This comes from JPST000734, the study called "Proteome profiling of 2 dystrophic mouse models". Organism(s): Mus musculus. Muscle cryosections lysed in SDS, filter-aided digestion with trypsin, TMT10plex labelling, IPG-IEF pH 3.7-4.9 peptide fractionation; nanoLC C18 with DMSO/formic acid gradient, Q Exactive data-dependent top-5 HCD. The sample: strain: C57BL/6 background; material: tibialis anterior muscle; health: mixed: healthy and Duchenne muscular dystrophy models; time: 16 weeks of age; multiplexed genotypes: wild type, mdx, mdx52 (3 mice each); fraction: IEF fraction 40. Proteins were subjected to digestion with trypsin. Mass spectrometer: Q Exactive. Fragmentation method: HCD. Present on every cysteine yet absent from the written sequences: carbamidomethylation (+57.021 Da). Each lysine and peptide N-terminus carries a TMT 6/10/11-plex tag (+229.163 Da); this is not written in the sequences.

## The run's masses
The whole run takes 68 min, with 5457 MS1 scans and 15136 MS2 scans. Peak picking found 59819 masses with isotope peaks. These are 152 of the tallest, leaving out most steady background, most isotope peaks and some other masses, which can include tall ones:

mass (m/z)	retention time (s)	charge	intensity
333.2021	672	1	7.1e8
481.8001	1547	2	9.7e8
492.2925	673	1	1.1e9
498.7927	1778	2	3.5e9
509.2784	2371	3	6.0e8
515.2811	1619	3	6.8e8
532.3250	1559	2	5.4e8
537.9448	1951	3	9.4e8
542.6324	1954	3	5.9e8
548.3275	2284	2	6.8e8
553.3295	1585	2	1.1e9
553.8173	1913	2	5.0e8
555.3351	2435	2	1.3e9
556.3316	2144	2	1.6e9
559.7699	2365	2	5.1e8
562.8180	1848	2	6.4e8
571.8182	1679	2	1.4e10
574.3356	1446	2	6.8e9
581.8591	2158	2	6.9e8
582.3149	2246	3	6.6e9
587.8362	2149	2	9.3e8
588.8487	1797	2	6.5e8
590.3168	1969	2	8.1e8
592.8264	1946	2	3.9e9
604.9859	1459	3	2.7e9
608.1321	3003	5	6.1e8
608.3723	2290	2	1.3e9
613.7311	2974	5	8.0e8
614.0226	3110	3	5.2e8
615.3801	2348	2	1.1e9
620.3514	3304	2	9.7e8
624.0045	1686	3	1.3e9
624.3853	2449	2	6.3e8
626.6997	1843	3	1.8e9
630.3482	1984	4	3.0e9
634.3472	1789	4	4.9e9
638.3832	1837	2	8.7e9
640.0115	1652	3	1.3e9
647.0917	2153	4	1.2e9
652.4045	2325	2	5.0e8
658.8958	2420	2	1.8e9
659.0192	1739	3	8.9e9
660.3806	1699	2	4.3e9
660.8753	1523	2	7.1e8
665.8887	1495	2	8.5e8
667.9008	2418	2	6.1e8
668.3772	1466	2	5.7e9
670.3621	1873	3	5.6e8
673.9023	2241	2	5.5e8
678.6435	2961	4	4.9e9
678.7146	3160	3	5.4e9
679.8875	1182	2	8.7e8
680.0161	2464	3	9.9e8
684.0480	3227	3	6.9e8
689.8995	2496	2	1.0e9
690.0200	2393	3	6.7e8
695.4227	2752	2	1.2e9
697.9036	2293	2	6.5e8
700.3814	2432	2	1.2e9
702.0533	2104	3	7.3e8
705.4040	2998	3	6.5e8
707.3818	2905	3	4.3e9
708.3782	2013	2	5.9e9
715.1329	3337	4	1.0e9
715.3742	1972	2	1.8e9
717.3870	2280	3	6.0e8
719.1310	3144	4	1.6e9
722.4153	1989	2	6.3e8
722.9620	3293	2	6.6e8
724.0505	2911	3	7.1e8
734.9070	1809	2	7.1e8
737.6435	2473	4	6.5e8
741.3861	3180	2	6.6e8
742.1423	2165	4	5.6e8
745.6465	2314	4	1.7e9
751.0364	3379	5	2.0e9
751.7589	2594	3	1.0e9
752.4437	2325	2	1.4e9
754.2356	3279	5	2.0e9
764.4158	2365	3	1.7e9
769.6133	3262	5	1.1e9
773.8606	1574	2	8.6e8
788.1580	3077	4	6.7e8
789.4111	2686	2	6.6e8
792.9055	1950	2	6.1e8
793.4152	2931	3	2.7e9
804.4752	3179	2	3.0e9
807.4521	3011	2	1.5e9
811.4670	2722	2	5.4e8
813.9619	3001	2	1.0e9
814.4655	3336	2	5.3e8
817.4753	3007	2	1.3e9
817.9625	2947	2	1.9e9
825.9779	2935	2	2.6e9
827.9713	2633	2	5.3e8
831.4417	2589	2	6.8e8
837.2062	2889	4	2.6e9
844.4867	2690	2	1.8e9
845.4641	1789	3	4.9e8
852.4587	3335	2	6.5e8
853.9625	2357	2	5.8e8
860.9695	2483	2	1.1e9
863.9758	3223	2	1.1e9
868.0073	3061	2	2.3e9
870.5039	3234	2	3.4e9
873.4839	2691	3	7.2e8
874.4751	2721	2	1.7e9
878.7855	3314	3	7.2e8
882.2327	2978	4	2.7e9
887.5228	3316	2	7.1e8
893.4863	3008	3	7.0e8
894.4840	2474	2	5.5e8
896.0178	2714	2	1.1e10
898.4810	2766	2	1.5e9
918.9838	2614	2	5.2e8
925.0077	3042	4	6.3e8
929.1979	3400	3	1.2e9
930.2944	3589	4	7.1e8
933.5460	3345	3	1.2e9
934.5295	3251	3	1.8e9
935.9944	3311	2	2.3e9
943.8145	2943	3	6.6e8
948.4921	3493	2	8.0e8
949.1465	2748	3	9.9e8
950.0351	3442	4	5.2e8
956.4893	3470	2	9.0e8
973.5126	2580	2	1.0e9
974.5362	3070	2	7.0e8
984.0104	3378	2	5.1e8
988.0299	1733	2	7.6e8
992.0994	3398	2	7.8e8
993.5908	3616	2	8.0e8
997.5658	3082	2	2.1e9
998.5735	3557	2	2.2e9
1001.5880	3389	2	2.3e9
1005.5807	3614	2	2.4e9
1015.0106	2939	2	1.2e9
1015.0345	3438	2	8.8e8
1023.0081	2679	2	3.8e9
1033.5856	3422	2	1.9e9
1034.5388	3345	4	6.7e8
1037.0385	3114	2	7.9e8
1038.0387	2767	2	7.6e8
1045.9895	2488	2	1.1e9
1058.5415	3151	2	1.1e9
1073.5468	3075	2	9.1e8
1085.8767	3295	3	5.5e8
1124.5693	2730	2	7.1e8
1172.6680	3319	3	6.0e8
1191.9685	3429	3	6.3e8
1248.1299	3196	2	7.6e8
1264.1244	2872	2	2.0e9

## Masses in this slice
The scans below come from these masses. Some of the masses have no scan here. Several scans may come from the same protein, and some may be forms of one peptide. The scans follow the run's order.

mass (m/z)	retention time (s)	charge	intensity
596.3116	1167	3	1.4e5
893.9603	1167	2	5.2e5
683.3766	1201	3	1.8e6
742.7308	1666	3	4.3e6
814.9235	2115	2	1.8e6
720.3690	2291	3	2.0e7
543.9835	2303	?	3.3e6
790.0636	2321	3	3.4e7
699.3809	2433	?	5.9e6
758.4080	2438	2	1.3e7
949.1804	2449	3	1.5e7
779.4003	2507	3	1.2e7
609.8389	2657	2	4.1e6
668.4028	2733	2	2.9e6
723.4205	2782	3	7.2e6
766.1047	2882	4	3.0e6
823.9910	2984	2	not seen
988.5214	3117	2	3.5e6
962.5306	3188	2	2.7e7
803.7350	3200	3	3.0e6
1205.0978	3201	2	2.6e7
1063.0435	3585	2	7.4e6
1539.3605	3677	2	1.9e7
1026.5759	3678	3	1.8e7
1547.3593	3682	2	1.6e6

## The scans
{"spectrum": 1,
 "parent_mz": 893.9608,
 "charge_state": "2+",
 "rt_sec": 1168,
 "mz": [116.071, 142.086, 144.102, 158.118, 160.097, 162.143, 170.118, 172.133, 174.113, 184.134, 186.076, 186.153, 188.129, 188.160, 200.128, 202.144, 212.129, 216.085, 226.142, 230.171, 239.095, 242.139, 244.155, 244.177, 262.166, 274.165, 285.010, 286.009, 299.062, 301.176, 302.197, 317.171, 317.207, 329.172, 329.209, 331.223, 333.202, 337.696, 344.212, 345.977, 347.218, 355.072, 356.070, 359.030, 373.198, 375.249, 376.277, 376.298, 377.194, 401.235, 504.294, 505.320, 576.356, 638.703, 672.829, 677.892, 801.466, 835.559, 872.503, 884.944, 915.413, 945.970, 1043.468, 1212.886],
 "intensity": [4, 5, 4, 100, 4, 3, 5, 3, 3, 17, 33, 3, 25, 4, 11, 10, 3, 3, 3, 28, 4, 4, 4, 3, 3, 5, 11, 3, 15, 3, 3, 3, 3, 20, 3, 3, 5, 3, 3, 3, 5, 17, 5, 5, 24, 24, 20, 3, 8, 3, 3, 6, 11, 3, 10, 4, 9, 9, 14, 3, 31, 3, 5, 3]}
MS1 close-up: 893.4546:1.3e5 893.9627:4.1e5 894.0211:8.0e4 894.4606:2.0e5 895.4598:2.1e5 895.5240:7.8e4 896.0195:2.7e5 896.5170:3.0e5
Peak labels: 915.413 -> b11, 230.171 -> tag ion, 376.277 -> y1, 872.503 -> y7, 576.356 -> y3, 801.466 -> y6, 505.320 -> y2, 1043.468 -> b13, 401.235 -> b3, 344.212 -> b2, 884.944 -> p-H2O++
Proposed peptide: GGGGGGGGGGDAGPAAEK, 0.90

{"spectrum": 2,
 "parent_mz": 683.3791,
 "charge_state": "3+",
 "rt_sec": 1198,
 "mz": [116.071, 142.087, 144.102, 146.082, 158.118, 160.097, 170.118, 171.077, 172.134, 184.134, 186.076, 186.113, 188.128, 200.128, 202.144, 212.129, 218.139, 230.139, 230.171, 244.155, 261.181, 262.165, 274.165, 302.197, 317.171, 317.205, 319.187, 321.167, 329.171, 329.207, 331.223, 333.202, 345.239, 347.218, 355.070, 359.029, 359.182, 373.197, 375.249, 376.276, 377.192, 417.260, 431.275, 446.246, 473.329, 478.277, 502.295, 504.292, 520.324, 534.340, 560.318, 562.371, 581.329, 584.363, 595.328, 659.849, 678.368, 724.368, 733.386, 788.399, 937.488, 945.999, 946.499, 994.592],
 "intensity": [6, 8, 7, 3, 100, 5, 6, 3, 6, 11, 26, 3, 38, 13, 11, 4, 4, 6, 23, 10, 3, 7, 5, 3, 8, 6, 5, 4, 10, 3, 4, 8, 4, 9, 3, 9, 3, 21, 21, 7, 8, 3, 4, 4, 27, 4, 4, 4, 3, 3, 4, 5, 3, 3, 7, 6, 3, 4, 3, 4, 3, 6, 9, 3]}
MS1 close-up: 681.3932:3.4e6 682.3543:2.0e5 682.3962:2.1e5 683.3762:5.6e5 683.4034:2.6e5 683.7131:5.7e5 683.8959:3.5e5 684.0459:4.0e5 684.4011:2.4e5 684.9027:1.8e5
Peak labels: 473.329 -> y2, 230.171 -> tag ion, 376.276 -> y1, 595.328 -> b7++, 317.205 -> b1, 659.849 -> b8++, 788.399 -> b10++, 502.295 -> b5++, 724.368 -> b9++, 446.246 -> b2, 584.363 -> y3-NH3
Proposed peptide: SEKAEGEEEQPK, 0.90

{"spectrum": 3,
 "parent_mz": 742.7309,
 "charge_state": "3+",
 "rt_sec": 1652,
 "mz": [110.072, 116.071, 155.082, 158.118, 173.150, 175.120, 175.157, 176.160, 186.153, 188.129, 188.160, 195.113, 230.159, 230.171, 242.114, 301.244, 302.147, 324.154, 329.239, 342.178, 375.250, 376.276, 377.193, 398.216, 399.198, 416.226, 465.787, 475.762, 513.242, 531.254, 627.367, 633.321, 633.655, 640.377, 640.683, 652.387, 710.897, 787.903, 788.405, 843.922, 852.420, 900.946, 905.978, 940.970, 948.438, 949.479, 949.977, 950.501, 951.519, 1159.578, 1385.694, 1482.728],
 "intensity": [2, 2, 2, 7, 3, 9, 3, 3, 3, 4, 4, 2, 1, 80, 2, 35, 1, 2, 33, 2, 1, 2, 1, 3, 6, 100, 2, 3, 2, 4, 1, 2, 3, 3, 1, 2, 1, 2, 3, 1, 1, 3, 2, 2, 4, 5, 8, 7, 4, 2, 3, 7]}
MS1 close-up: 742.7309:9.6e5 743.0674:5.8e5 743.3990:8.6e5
Peak labels: 416.226 -> y4, 230.171 -> tag ion, 301.244 -> a1, 329.239 -> b1, 175.120 -> y1, 949.977 -> y17++ iso1, 399.198 -> y4-NH3, 949.479 -> y17++, 531.254 -> y5, 948.438 -> y10, 398.216 -> y4-H2O, 633.655 -> y17+++ iso1, 900.946 -> y16++, 788.405 -> y14++ iso1, 787.903 -> y14++, 652.387 -> b4, 905.978 -> b14++, 342.178 -> y3-NH3, 633.321 -> y17+++, 324.154 -> internal-PPE, 242.114 -> internal-GPS, 155.082 -> internal-GP, 940.970 -> y17-NH3++, 195.113 -> internal-PP, 513.242 -> y5-H2O, 627.367 -> internal-GPKD, 852.420 -> y15++
Proposed peptide: VPPEGPKDTASSAN[Deamidated]GPSR, 0.90

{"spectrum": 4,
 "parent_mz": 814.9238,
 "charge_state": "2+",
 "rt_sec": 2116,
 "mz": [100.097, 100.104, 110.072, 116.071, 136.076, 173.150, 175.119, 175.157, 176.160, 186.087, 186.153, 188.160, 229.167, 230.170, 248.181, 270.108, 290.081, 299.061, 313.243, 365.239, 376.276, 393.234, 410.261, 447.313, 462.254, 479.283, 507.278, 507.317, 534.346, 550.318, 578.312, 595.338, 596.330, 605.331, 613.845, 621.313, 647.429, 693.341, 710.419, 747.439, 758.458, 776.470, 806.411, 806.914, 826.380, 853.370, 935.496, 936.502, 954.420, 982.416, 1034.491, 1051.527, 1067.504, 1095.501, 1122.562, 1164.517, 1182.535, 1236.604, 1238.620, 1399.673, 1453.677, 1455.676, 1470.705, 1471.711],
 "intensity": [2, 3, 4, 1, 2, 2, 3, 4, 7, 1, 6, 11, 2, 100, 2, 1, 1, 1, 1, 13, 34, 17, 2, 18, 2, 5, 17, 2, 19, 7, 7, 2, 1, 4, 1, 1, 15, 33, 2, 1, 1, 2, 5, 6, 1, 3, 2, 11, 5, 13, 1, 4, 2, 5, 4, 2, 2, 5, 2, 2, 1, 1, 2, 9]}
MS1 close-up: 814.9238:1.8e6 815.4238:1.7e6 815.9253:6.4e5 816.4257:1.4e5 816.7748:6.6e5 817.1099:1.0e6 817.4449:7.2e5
Peak labels: 230.170 -> tag ion, 376.276 -> y1, 693.341 -> b4, 534.346 -> y3, 447.313 -> y2, 393.234 -> b1, 507.278 -> b2, 647.429 -> y4, 365.239 -> a1, 982.416 -> b6, 936.502 -> y6, 578.312 -> b3, 550.318 -> a3, 806.914 -> p-NH3++ iso1, 479.283 -> a2, 1236.604 -> y9, 1095.501 -> b7, 806.411 -> p-NH3++, 954.420 -> a6, 1051.527 -> y7, 1122.562 -> y8, 853.370 -> b5, 776.470 -> y5, 136.076 -> immonium Y, 1067.504 -> a7, 1182.535 -> b8, 1164.517 -> b8-H2O, 186.087 -> internal-NA, 1034.491 -> y7-NH3, 290.081 -> internal-CE, 758.458 -> y5-H2O
Proposed peptide: YNADCELSAK, 0.99

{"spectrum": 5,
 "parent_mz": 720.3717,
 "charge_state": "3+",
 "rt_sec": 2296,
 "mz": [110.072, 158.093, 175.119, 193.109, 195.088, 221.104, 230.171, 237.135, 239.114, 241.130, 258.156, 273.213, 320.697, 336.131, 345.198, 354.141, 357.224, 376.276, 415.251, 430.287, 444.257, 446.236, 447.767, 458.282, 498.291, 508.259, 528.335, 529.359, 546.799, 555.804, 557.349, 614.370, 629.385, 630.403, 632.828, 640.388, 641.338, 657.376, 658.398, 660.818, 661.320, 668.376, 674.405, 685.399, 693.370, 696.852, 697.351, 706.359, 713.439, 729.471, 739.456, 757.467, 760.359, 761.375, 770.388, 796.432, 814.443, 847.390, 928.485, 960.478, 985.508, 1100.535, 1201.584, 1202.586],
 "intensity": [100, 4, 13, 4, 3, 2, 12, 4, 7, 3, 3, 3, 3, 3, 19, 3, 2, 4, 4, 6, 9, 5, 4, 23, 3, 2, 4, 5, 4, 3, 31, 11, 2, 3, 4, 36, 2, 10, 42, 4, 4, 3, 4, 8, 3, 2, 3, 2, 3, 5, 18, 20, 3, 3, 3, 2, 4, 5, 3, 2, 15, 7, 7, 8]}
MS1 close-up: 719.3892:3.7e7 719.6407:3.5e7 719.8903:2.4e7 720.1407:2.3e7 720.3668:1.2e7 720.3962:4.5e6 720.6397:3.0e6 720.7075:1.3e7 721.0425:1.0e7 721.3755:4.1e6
Peak labels: 110.072 -> immonium H, 658.398 -> b4, 640.388 -> b4-H2O, 557.349 -> b3, 458.282 -> b2, 757.467 -> b5, 345.198 -> b1, 739.456 -> b5-H2O, 985.508 -> y9-CH4SO, 175.119 -> y1, 230.171 -> tag ion, 444.257 -> y4-CH4SO, 1202.586 -> y11-CH4SO iso1, 685.399 -> y6-CH4SO, 1201.584 -> y11-CH4SO, 1100.535 -> y10-CH4SO, 239.114 -> internal-HT, 430.287 -> a2, 729.471 -> a5, 529.359 -> a3, 158.093 -> y1-NH3, 814.443 -> y7-CH4SO, 237.135 -> internal-VH, 447.767 -> b6++, 546.799 -> b8-H2O++, 632.828 -> b10-NH3++, 498.291 -> b7++, 761.375 -> b12-NH3++, 630.403 -> a4, 336.131 -> internal-HTD-H2O, 258.156 -> y2-CH4SO, 354.141 -> internal-HTD, 697.351 -> b11-NH3++, 555.804 -> b8++, 928.485 -> y8-CH4SO, 508.259 -> y4, 357.224 -> y3-CH4SO, 641.338 -> b10++, 696.852 -> b11-H2O++, 221.104 -> internal-HT-H2O
Proposed peptide: DLVTVHTDGNEQLSVM[Oxidation]R, 0.99

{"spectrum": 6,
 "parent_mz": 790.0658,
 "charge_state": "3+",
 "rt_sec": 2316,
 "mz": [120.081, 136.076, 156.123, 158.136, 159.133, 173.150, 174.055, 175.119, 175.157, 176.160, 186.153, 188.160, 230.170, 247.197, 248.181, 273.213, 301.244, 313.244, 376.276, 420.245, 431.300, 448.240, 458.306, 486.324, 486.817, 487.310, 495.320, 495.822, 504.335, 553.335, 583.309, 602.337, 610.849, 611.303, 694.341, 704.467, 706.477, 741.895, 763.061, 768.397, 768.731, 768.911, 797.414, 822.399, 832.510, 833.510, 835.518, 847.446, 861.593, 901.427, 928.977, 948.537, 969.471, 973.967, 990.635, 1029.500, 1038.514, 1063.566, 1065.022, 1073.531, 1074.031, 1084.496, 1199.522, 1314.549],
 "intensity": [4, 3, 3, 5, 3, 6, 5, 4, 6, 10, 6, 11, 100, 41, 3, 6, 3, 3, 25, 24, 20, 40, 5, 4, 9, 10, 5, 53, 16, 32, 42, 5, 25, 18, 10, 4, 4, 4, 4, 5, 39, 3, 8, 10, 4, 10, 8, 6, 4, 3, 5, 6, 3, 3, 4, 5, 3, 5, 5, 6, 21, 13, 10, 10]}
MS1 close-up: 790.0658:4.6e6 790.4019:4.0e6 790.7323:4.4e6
Peak labels: 230.170 -> tag ion, 495.822 -> y4++, 583.309 -> a2, 448.240 -> b1, 768.731 -> p-CH4SO+++, 553.335 -> y5++, 376.276 -> y1, 610.849 -> y6++, 420.245 -> a1, 431.300 -> y3++, 611.303 -> b2, 504.335 -> y2, 1084.496 -> b6-CH4SO, 1314.549 -> b8-CH4SO, 822.399 -> b4-CH4SO, 694.341 -> b3-CH4SO, 1199.522 -> b7-CH4SO, 487.310 -> y2-NH3, 486.817 -> y4-H2O++, 797.414 -> y9-NH3++, 602.337 -> y6-NH3++, 486.324 -> y2-H2O, 861.593 -> y3, 990.635 -> y4, 741.895 -> y8++, 120.081 -> immonium F, 136.076 -> immonium Y, 969.471 -> b5-CH4SO
Proposed peptide: W[Dioxidation]YM[Oxidation]QFDDDEKQK, 0.90

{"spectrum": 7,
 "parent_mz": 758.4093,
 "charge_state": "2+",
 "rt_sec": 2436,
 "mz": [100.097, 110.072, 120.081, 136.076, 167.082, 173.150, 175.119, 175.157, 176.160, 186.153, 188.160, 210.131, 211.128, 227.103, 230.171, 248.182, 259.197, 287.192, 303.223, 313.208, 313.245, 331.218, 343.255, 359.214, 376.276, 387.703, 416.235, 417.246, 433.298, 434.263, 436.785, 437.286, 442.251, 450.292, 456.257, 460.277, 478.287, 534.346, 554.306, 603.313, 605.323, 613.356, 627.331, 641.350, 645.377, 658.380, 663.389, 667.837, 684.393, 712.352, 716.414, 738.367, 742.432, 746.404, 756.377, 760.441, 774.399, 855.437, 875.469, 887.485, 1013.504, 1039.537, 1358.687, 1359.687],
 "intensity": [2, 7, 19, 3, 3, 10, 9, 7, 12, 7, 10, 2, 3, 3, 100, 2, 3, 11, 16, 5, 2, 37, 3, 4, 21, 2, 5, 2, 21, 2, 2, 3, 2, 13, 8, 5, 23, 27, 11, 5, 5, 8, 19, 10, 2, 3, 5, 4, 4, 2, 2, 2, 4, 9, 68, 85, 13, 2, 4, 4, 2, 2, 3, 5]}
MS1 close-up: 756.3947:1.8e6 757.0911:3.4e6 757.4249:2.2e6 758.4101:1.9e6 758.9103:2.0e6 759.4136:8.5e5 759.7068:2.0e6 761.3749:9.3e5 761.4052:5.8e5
Peak labels: 230.171 -> tag ion, 760.441 -> y5, 756.377 -> b4, 331.218 -> b1, 534.346 -> y3, 478.287 -> b2, 376.276 -> y1, 433.298 -> y2, 120.081 -> immonium F, 303.223 -> a1, 450.292 -> a2, 641.350 -> b3, 613.356 -> a3, 460.277 -> b2-H2O, 663.389 -> y4, 742.432 -> y5-H2O, 875.469 -> y6, 136.076 -> immonium Y, 227.103 -> internal-PE, 645.377 -> y4-H2O, 738.367 -> b4-H2O
Proposed peptide: TFYDPETGK, 0.99

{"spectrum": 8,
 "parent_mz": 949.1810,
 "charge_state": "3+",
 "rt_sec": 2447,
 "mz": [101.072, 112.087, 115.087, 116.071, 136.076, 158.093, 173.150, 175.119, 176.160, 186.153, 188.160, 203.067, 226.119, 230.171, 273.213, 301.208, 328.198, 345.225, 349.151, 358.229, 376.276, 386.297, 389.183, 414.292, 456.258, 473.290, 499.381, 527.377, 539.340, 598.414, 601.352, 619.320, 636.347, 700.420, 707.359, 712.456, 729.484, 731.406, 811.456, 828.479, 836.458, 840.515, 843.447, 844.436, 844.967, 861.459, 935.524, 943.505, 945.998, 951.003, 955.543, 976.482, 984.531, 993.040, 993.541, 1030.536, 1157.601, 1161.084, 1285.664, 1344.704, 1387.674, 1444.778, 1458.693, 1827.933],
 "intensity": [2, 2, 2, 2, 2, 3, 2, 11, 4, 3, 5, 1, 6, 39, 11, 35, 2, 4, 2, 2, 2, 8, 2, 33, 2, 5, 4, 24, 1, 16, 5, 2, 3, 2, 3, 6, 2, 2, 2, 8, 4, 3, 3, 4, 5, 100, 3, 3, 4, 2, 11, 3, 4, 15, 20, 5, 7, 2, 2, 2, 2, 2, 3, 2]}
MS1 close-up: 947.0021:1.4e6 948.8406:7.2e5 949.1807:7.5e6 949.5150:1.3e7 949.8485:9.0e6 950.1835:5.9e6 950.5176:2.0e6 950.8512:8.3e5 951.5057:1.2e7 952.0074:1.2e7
Peak labels: 861.459 -> y7, 230.171 -> tag ion, 301.208 -> b1, 414.292 -> b2, 527.377 -> b3, 993.541 -> b14++ iso1, 598.414 -> b4, 993.040 -> b14++, 273.213 -> a1, 955.543 -> b7, 175.119 -> y1, 386.297 -> a2, 1157.601 -> b9, 712.456 -> b5, 226.119 -> internal-PQ, 473.290 -> internal-KD, 844.967 -> y12++, 601.352 -> internal-QKD, 499.381 -> a3, 945.998 -> y14++, 844.436 -> y7-NH3, 984.531 -> b14-NH3++, 345.225 -> y3, 836.458 -> y12-NH3++, 840.515 -> b6, 976.482 -> y8, 158.093 -> y1-NH3, 943.505 -> p-NH3+++, 636.347 -> y5, 935.524 -> b13++, 136.076 -> immonium Y, 328.198 -> y3-NH3, 101.072 -> immonium Q, 349.151 -> internal-YQG, 1444.778 -> y10-NH3, 731.406 -> y10++, 112.087 -> immonium R-NH3, 700.420 -> internal-VQKD, 1285.664 -> b10, 389.183 -> internal-PQY, 456.258 -> y4-NH3, 619.320 -> y5-NH3, 203.067 -> internal-DS
Proposed peptide: ALLANQDSDQVQKDPQYQGLR, 0.99

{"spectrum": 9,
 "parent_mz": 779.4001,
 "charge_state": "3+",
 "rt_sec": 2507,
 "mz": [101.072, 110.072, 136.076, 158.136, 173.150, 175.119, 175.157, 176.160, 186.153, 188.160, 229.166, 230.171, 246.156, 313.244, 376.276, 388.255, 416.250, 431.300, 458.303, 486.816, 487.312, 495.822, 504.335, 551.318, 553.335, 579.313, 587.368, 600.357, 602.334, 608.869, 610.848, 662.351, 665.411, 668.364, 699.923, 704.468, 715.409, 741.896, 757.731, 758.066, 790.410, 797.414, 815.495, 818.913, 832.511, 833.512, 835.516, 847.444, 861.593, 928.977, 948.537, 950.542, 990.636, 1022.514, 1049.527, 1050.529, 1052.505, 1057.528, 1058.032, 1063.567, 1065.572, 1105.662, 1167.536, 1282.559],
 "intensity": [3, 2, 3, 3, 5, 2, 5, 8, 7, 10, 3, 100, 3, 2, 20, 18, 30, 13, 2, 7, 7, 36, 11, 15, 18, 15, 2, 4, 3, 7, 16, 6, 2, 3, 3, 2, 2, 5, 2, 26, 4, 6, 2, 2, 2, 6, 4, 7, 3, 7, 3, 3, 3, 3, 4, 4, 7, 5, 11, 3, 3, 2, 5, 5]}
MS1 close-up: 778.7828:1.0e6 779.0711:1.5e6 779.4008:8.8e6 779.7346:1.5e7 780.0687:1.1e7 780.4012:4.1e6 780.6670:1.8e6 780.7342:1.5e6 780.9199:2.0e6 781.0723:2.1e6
Compared with scan 6, the neutral mass is about 32.00 Da lighter. Recurring here: scan 6's y2, y3, y3++, y4, y4++, y5++, y6++ and y8++. Moved by the same mass: that scan's b1 to 416.250, b2 to 579.313.
Peak labels: 230.171 -> tag ion, 495.822 -> y4++, 416.250 -> b1, 758.066 -> p-CH4SO+++, 376.276 -> y1, 553.335 -> y5++, 388.255 -> a1, 610.848 -> y6++, 579.313 -> b2, 551.318 -> a2, 431.300 -> y3++, 504.335 -> y2, 1052.505 -> b6-CH4SO, 487.312 -> y2-NH3, 486.816 -> y4-H2O++, 662.351 -> b3-CH4SO, 797.414 -> y9-NH3++, 1282.559 -> b8-CH4SO, 741.896 -> y8++, 1167.536 -> b7-CH4SO, 790.410 -> b4-CH4SO, 136.076 -> immonium Y, 602.334 -> y6-NH3++, 861.593 -> y3, 668.364 -> y7++, 101.072 -> immonium Q, 990.636 -> y4, 1105.662 -> y5
Proposed peptide: WYM[Oxidation]QFDDDEKQK, 0.99

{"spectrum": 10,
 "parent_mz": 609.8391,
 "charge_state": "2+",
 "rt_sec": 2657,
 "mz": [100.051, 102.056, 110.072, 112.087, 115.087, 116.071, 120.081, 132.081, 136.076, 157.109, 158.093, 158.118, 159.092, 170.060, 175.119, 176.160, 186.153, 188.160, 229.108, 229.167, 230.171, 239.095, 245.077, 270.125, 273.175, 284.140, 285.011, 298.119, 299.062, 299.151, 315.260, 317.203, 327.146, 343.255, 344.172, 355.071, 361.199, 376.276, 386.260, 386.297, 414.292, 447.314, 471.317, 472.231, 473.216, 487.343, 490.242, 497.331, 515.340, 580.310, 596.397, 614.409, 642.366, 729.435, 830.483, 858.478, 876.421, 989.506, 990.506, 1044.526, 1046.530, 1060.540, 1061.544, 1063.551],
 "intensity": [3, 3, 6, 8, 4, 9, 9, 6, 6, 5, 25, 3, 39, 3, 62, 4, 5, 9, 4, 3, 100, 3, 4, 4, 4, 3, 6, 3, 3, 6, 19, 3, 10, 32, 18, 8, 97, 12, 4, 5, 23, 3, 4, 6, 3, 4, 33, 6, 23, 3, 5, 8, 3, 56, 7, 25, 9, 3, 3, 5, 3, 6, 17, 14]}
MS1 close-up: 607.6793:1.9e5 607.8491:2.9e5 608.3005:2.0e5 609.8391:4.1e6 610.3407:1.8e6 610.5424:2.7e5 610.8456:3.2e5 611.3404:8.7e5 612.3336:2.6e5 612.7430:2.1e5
Peak labels: 230.171 -> tag ion, 361.199 -> y2, 175.119 -> y1, 729.435 -> b5, 159.092 -> immonium W, 490.242 -> y3, 343.255 -> b1, 858.478 -> b6, 158.093 -> y1-NH3, 414.292 -> b2, 515.340 -> b3, 315.260 -> a1, 344.172 -> y2-NH3, 876.421 -> y7, 614.409 -> b4, 112.087 -> immonium R-NH3, 830.483 -> a6, 497.331 -> b3-H2O, 472.231 -> y3-H2O, 157.109 -> y1-H2O, 386.297 -> a2, 596.397 -> b4-H2O, 487.343 -> a3, 245.077 -> internal-DE, 102.056 -> immonium E, 473.216 -> y3-NH3
Proposed peptide: LATVDEWR, 0.99

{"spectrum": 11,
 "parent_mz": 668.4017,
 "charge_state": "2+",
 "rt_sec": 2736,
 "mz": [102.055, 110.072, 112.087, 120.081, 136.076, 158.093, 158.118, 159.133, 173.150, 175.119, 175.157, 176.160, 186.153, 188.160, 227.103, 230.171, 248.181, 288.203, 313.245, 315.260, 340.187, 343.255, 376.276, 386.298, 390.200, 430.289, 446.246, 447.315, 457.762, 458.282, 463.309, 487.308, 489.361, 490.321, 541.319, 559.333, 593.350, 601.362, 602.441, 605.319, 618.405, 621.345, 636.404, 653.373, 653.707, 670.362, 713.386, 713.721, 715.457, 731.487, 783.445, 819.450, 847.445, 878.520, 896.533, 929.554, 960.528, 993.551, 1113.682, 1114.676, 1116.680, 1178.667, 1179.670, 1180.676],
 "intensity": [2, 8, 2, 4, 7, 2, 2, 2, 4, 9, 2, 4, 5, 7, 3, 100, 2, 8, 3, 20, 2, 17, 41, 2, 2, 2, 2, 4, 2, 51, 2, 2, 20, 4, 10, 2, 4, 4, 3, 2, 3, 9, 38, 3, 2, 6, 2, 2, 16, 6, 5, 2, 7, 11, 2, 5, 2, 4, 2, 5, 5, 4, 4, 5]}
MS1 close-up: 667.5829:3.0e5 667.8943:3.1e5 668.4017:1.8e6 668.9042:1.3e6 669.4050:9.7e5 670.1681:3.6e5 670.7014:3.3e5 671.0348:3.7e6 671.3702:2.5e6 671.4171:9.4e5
Peak labels: 230.171 -> tag ion, 458.282 -> b2, 376.276 -> y1, 636.404 -> p-CH4SO++, 489.361 -> y2, 315.260 -> a1, 343.255 -> b1, 878.520 -> y5, 541.319 -> b3-CH4SO, 847.445 -> b5, 731.487 -> y4, 670.362 -> b4-CH4SO, 783.445 -> b5-CH4SO, 929.554 -> y6-CH4SO, 993.551 -> y6, 602.441 -> y3, 960.528 -> b6, 896.533 -> b6-CH4SO, 102.055 -> immonium E, 430.289 -> a2, 819.450 -> a5, 605.319 -> b3
Proposed peptide: LDM[Oxidation]EILK, 0.50 or LM[Oxidation]DEILK, 0.20 or something unlisted, 0.30
The peaks leave doubt about the order of one residue pair.

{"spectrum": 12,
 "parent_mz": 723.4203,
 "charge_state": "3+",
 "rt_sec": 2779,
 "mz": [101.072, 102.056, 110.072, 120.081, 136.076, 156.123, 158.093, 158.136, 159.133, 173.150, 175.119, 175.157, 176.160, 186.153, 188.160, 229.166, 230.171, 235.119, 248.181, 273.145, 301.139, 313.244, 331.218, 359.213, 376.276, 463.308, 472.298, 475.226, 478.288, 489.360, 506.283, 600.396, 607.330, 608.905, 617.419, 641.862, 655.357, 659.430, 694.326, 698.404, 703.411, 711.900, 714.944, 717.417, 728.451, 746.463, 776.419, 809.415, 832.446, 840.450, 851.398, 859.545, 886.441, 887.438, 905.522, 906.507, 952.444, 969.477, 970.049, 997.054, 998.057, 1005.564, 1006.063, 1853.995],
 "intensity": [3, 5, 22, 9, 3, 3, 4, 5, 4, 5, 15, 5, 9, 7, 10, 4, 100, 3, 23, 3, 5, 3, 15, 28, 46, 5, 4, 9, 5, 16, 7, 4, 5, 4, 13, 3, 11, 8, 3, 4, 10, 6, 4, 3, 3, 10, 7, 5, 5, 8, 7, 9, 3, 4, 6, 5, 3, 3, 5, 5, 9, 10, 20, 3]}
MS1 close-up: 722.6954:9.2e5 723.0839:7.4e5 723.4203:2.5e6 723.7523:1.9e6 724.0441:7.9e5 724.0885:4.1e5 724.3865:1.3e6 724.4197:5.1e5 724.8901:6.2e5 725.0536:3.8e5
Peak labels: 230.171 -> tag ion, 376.276 -> y1, 359.213 -> b1, 489.360 -> y2, 331.218 -> a1, 617.419 -> y3, 655.357 -> b7++, 746.463 -> y4, 859.545 -> y5, 120.081 -> immonium F, 659.430 -> y7++, 840.450 -> b10++, 776.419 -> b9++, 851.398 -> b5, 506.283 -> b2, 711.900 -> b8++, 905.522 -> y11++, 478.288 -> a2, 607.330 -> b3, 102.056 -> immonium E, 608.905 -> y6++, 600.396 -> y3-NH3, 714.944 -> y8-H2O++, 101.072 -> immonium Q, 728.451 -> y4-H2O, 952.444 -> b6, 717.417 -> p-H2O+++
Proposed peptide: EFTDETKLEQLK, 0.99

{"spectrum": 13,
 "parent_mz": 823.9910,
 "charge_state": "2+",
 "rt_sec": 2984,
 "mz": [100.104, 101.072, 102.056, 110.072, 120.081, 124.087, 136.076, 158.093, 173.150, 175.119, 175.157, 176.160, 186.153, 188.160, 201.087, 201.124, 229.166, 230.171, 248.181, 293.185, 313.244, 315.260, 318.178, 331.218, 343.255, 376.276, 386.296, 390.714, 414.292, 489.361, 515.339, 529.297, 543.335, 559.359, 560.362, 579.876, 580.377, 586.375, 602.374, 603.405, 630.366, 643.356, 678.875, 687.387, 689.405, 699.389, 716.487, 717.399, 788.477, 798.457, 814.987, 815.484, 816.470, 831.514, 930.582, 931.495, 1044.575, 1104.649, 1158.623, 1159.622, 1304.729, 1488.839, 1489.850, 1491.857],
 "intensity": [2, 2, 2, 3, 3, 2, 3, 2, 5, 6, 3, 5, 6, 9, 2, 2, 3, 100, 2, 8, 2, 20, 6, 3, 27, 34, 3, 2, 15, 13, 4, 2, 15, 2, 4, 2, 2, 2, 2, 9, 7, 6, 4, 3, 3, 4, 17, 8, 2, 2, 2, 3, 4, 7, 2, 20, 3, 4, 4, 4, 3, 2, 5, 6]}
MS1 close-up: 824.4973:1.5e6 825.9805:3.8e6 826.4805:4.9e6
Peak labels: 230.171 -> tag ion, 376.276 -> y1, 343.255 -> b1, 931.495 -> b7, 315.260 -> a1, 716.487 -> y4, 543.335 -> b3, 414.292 -> b2, 489.361 -> y2, 603.405 -> y3, 717.399 -> b5, 831.514 -> y5, 630.366 -> b4, 816.470 -> b6, 699.389 -> b5-H2O, 515.339 -> a3, 1159.622 -> b9 iso1, 1158.623 -> b9, 1104.649 -> y8, 1304.729 -> y10, 386.296 -> a2, 1044.575 -> b8, 689.405 -> a5, 815.484 -> p-NH3++, 930.582 -> y6, 798.457 -> b6-H2O, 788.477 -> a6, 602.374 -> a4, 586.375 -> y3-NH3, 814.987 -> p-H2O++, 102.056 -> immonium E, 201.087 -> internal-AE
Proposed peptide: LAESSVDLNLK, 0.99

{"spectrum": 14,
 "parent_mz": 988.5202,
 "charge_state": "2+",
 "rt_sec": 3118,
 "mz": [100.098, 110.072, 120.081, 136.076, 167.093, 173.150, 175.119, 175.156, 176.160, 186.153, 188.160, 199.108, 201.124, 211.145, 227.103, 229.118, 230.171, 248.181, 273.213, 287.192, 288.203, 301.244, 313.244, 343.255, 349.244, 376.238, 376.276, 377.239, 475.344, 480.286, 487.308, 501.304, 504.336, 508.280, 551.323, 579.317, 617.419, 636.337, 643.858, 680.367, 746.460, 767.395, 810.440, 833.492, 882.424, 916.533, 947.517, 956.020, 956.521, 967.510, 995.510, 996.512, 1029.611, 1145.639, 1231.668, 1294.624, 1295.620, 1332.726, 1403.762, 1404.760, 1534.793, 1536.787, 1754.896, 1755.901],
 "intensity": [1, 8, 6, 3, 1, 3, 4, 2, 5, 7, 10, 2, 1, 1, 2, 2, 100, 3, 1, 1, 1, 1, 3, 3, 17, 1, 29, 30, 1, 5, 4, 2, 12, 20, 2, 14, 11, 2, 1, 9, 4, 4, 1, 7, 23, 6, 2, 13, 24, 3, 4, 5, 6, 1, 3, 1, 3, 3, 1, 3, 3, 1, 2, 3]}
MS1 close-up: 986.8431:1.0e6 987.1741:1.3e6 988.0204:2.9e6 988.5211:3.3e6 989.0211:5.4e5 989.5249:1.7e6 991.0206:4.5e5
Peak labels: 230.171 -> tag ion, 377.239 -> b1, 376.276 -> y1, 956.521 -> p-CH4SO++ iso1, 882.424 -> b6, 508.280 -> b2, 349.244 -> a1, 579.317 -> b3, 956.020 -> p-CH4SO++, 504.336 -> y2, 617.419 -> y3, 680.367 -> b4, 833.492 -> y5, 1029.611 -> y7-CH4SO, 120.081 -> immonium F, 916.533 -> y6-CH4SO, 480.286 -> a2, 996.512 -> b7 iso1, 487.308 -> y2-NH3, 995.510 -> b7, 746.460 -> y4, 767.395 -> b5, 1231.668 -> y9-CH4SO, 1295.620 -> b10-CH4SO iso1, 1332.726 -> y10-CH4SO, 967.510 -> a7, 1404.760 -> y11-CH4SO iso1, 1534.793 -> y12-CH4SO, 551.323 -> a3, 229.118 -> internal-DL, 1294.624 -> b10-CH4SO, 201.124 -> internal-DL-CO, 1403.762 -> y11-CH4SO
Proposed peptide: FMATSDLM[Oxidation]SELQK as its M+1 isotope, 0.99

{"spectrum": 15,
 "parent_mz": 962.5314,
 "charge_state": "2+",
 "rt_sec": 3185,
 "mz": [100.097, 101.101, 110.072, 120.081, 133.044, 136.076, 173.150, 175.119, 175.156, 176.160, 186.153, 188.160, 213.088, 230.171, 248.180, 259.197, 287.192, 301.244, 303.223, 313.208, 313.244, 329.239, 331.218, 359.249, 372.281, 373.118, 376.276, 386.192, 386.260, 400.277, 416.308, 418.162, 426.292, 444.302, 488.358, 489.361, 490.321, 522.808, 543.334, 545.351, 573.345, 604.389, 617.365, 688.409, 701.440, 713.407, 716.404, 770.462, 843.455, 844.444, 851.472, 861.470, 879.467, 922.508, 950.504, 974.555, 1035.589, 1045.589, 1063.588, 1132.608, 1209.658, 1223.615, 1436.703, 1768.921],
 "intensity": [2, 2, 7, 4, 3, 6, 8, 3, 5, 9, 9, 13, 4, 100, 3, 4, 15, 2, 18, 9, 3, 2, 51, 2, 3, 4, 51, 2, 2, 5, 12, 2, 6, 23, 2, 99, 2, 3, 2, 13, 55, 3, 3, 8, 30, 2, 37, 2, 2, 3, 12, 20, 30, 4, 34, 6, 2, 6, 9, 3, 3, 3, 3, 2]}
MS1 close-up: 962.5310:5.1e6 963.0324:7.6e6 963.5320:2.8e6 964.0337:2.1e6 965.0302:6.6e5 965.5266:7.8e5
Peak labels: 230.171 -> tag ion, 489.361 -> y2, 573.345 -> b3, 376.276 -> y1, 331.218 -> b1, 716.404 -> b4, 950.504 -> b6, 879.467 -> b5, 701.440 -> y4, 444.302 -> b2, 861.470 -> y5, 303.223 -> a1, 545.351 -> a3, 851.472 -> a5, 416.308 -> a2, 1063.588 -> b7, 688.409 -> a4, 974.555 -> y6, 1045.589 -> y7, 136.076 -> immonium Y, 426.292 -> b2-H2O, 373.118 -> internal-CPD, 922.508 -> a6, 213.088 -> internal-PD, 844.444 -> y5-NH3, 604.389 -> y3, 133.044 -> immonium C(cam), 1223.615 -> b8, 386.192 -> internal-IEE[Methyl], 1035.589 -> a7, 843.455 -> y5-H2O, 359.249 -> y1-NH3
Proposed peptide: TIEE[Methyl]YAICPDLK, 0.90

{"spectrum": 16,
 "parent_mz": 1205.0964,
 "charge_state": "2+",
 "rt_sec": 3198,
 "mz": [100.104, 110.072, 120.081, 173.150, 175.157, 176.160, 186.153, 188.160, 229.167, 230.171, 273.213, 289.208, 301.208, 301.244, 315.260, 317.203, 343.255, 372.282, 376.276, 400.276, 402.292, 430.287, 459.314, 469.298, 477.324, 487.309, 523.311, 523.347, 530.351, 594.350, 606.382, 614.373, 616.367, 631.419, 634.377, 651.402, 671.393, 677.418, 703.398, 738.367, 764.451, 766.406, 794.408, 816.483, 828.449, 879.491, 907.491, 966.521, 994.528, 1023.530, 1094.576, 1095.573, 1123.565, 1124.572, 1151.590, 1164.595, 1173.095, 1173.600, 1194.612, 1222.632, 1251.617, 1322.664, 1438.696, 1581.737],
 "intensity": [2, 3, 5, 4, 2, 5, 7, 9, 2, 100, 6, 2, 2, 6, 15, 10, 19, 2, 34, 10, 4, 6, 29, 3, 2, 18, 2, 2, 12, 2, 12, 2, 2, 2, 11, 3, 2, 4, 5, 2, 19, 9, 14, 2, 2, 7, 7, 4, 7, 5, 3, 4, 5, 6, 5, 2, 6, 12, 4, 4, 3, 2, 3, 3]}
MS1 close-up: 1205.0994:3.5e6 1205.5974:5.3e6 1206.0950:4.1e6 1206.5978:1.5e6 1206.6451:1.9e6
Peak labels: 230.171 -> tag ion, 376.276 -> y1, 459.314 -> a3, 764.451 -> y5-CH4SO, 343.255 -> b1, 487.309 -> b3, 315.260 -> a1, 794.408 -> b5, 1173.600 -> p-CH4SO++ iso1, 606.382 -> a4, 530.351 -> y3-CH4SO, 634.377 -> b4, 400.276 -> b2, 907.491 -> b6, 879.491 -> a6, 994.528 -> b7, 1173.095 -> p-CH4SO++, 1124.572 -> b8 iso1, 1123.565 -> b8, 1151.590 -> y10-CH4SO, 120.081 -> immonium F, 1023.530 -> y8-CH4SO, 1222.632 -> y11-CH4SO, 1095.573 -> a8, 677.418 -> y4-CH4SO, 1194.612 -> b9, 1251.617 -> b10, 1581.737 -> b14, 469.298 -> b3-H2O, 1094.576 -> y9-CH4SO, 1438.696 -> y13-CH4SO, 523.311 -> y2, 828.449 -> y5, 616.367 -> b4-H2O, 1322.664 -> b11, 594.350 -> y3, 372.282 -> a2
Proposed peptide: LGSFCLSEAGAGSDSFAM[Oxidation]K, 0.99

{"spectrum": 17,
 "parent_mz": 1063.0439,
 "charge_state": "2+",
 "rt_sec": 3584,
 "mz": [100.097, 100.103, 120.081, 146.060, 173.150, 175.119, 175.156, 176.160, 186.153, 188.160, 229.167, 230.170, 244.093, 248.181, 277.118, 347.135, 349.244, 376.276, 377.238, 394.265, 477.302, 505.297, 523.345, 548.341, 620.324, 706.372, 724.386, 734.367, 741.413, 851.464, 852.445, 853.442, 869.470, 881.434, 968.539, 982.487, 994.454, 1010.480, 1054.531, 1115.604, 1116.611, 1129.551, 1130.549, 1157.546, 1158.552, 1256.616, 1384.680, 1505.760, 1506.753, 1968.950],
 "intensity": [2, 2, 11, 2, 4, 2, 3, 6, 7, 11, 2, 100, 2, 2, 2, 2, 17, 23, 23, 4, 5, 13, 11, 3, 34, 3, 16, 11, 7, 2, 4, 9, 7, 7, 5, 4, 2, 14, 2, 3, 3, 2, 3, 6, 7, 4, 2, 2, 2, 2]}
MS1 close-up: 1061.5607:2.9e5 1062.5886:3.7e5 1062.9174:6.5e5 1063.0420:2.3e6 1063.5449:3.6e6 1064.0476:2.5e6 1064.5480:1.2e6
Peak labels: 230.170 -> tag ion, 620.324 -> b3, 377.238 -> b1, 376.276 -> y1, 349.244 -> a1, 724.386 -> y3-NH3, 1010.480 -> b6, 505.297 -> b2, 523.345 -> y2, 734.367 -> b4, 120.081 -> immonium F, 853.442 -> a5, 881.434 -> b5, 741.413 -> y3, 1158.552 -> b7 iso1, 869.470 -> y4, 1157.546 -> b7, 968.539 -> y5, 477.302 -> a2, 1256.616 -> b8, 852.445 -> y4-NH3, 982.487 -> a6, 1116.611 -> y6 iso1, 1115.604 -> y6, 706.372 -> a4, 1130.549 -> a7 iso1, 1506.753 -> y9 iso1, 1384.680 -> b9, 1129.551 -> a7, 1054.531 -> p-NH3++, 244.093 -> internal-QD, 851.464 -> y4-H2O, 277.118 -> internal-FE, 347.135 -> internal-QW[Dioxidation], 1505.760 -> y9
Proposed peptide: FQDNFEFVQW[Dioxidation]FK, 0.90

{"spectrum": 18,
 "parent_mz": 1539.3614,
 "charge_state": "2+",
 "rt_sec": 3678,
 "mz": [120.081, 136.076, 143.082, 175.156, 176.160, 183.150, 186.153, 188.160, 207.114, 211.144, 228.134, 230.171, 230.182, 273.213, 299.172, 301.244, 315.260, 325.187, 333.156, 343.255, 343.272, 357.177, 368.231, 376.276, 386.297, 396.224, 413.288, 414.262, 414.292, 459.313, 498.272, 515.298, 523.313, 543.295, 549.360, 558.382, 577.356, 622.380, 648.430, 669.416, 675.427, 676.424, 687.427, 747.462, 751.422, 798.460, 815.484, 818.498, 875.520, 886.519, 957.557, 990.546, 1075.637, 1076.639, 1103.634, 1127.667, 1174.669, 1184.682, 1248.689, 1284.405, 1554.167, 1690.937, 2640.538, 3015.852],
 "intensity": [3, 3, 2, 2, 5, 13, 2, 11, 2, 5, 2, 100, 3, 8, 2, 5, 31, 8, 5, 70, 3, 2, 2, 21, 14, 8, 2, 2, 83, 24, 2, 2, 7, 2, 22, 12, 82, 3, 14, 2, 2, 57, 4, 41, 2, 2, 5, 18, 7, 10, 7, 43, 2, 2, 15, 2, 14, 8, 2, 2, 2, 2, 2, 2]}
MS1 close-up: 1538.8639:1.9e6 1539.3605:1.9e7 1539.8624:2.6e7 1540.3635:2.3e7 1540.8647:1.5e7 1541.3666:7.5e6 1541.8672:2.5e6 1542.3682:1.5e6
Peak labels: 230.171 -> tag ion, 414.292 -> b2, 577.356 -> b3, 343.255 -> b1, 676.424 -> b4, 990.546 -> b8, 747.462 -> b5, 315.260 -> a1, 459.313 -> y2-CH4SO, 549.360 -> a3, 376.276 -> y1, 818.498 -> b6, 1103.634 -> b9, 1174.669 -> b10, 386.297 -> a2, 648.430 -> a4, 183.150 -> internal-PI-CO, 558.382 -> y3-CH4SO, 886.519 -> y6-CH4SO, 325.187 -> internal-PIN, 396.224 -> internal-APIN, 1184.682 -> y10-CH4SO, 523.313 -> y2, 957.557 -> y7-CH4SO, 875.520 -> b7, 815.484 -> y5-CH4SO, 333.156 -> internal-NAF, 211.144 -> internal-PI, 687.427 -> y4-CH4SO, 622.380 -> y3, 136.076 -> immonium Y, 120.081 -> immonium F, 1127.667 -> y9-CH4SO, 543.295 -> internal-PINAF, 299.172 -> internal-INA, 143.082 -> internal-AA, 228.134 -> internal-IN, 1076.639 -> a9 iso1, 751.422 -> y4, 1248.689 -> y10, 1075.637 -> a9, 357.177 -> internal-QEV
Proposed peptide: LAYVAAGDLAPINAFIGGLAAQEVM[Oxidation]K, 0.99

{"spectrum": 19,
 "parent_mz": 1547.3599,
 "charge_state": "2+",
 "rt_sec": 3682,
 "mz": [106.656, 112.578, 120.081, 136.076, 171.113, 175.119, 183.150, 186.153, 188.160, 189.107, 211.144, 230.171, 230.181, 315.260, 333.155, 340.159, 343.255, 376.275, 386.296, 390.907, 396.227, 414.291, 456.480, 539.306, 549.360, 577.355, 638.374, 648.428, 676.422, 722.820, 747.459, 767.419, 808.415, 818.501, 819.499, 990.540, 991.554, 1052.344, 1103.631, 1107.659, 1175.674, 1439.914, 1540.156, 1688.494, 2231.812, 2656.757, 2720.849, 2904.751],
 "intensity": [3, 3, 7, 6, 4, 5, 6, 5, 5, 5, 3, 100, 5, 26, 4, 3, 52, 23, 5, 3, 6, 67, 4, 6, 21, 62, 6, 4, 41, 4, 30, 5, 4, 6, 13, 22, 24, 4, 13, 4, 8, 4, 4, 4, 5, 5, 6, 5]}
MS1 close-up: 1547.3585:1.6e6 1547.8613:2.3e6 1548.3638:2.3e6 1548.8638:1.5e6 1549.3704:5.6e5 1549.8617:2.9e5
Peak labels: 230.171 -> tag ion, 414.291 -> b2, 577.355 -> b3, 343.255 -> b1, 676.422 -> b4, 747.459 -> b5, 315.260 -> a1, 376.275 -> y1, 990.540 -> b8, 549.360 -> a3, 1103.631 -> b9, 120.081 -> immonium F, 638.374 -> y3, 136.076 -> immonium Y, 183.150 -> internal-PI-CO, 396.227 -> internal-APIN, 818.501 -> b6, 539.306 -> y2, 767.419 -> y4, 386.296 -> a2, 333.155 -> internal-NAF, 648.428 -> a4, 171.113 -> internal-VA, 211.144 -> internal-PI
Proposed peptide: LAYVAAGDLAPINAFIGGLAAQEVM[Dioxidation]K, 0.40 or something unlisted, 0.60

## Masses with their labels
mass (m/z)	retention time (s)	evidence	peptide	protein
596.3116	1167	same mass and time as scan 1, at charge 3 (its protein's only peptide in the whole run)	GGGGGGGGGGDAGPAAEK	Alg9 (rests on one peptide)
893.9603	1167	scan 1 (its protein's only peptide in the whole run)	GGGGGGGGGGDAGPAAEK	Alg9 (rests on one peptide)
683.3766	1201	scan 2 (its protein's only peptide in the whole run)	SEKAEGEEEQPK	Rp2 (rests on one peptide)
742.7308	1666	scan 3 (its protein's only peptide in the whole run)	VPPEGPKDTASSAN[Deamidated]GPSR	Bag3 (rests on one peptide)
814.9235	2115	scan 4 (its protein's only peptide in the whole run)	YNADCELSAK	Mtx3 (rests on one peptide)
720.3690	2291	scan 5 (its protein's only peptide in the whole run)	DLVTVHTDGNEQLSVM[Oxidation]R	Eml1 (rests on one peptide)
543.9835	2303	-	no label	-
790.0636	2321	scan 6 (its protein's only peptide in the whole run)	W[Dioxidation]YM[Oxidation]QFDDDEKQK	Ap2s1 (rests on one peptide)
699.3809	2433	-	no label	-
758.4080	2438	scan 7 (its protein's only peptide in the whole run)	TFYDPETGK	CEFIP (rests on one peptide)
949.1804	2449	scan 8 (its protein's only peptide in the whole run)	ALLANQDSDQVQKDPQYQGLR	Sars2 (rests on one peptide)
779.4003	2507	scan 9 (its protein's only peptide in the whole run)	WYM[Oxidation]QFDDDEKQK	Ap2s1 (rests on one peptide)
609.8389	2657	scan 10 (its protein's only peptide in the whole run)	LATVDEWR	Cmas (rests on one peptide)
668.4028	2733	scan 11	LDM[Oxidation]EILK (uncertain)	-
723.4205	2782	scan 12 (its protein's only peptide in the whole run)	EFTDETKLEQLK	Fhip1a (rests on one peptide)
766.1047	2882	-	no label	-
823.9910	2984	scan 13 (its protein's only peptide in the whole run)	LAESSVDLNLK	Atg7 (rests on one peptide)
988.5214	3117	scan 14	FMATSDLM[Oxidation]SELQK as its M+1 isotope	Cand2
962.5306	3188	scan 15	TIEE[Methyl]YAICPDLK	Pgm1
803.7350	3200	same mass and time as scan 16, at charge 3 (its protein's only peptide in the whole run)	LGSFCLSEAGAGSDSFAM[Oxidation]K	Acadsb (rests on one peptide)
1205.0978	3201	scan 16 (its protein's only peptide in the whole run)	LGSFCLSEAGAGSDSFAM[Oxidation]K	Acadsb (rests on one peptide)
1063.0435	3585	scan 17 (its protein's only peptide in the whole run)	FQDNFEFVQW[Dioxidation]FK	Mapre1 (rests on one peptide)
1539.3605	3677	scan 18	LAYVAAGDLAPINAFIGGLAAQEVM[Oxidation]K	Uba1
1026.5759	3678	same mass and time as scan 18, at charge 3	LAYVAAGDLAPINAFIGGLAAQEVM[Oxidation]K	Uba1
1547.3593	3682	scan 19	LAYVAAGDLAPINAFIGGLAAQEVM[Dioxidation]K (only a guess)	Uba1, if the peptide is right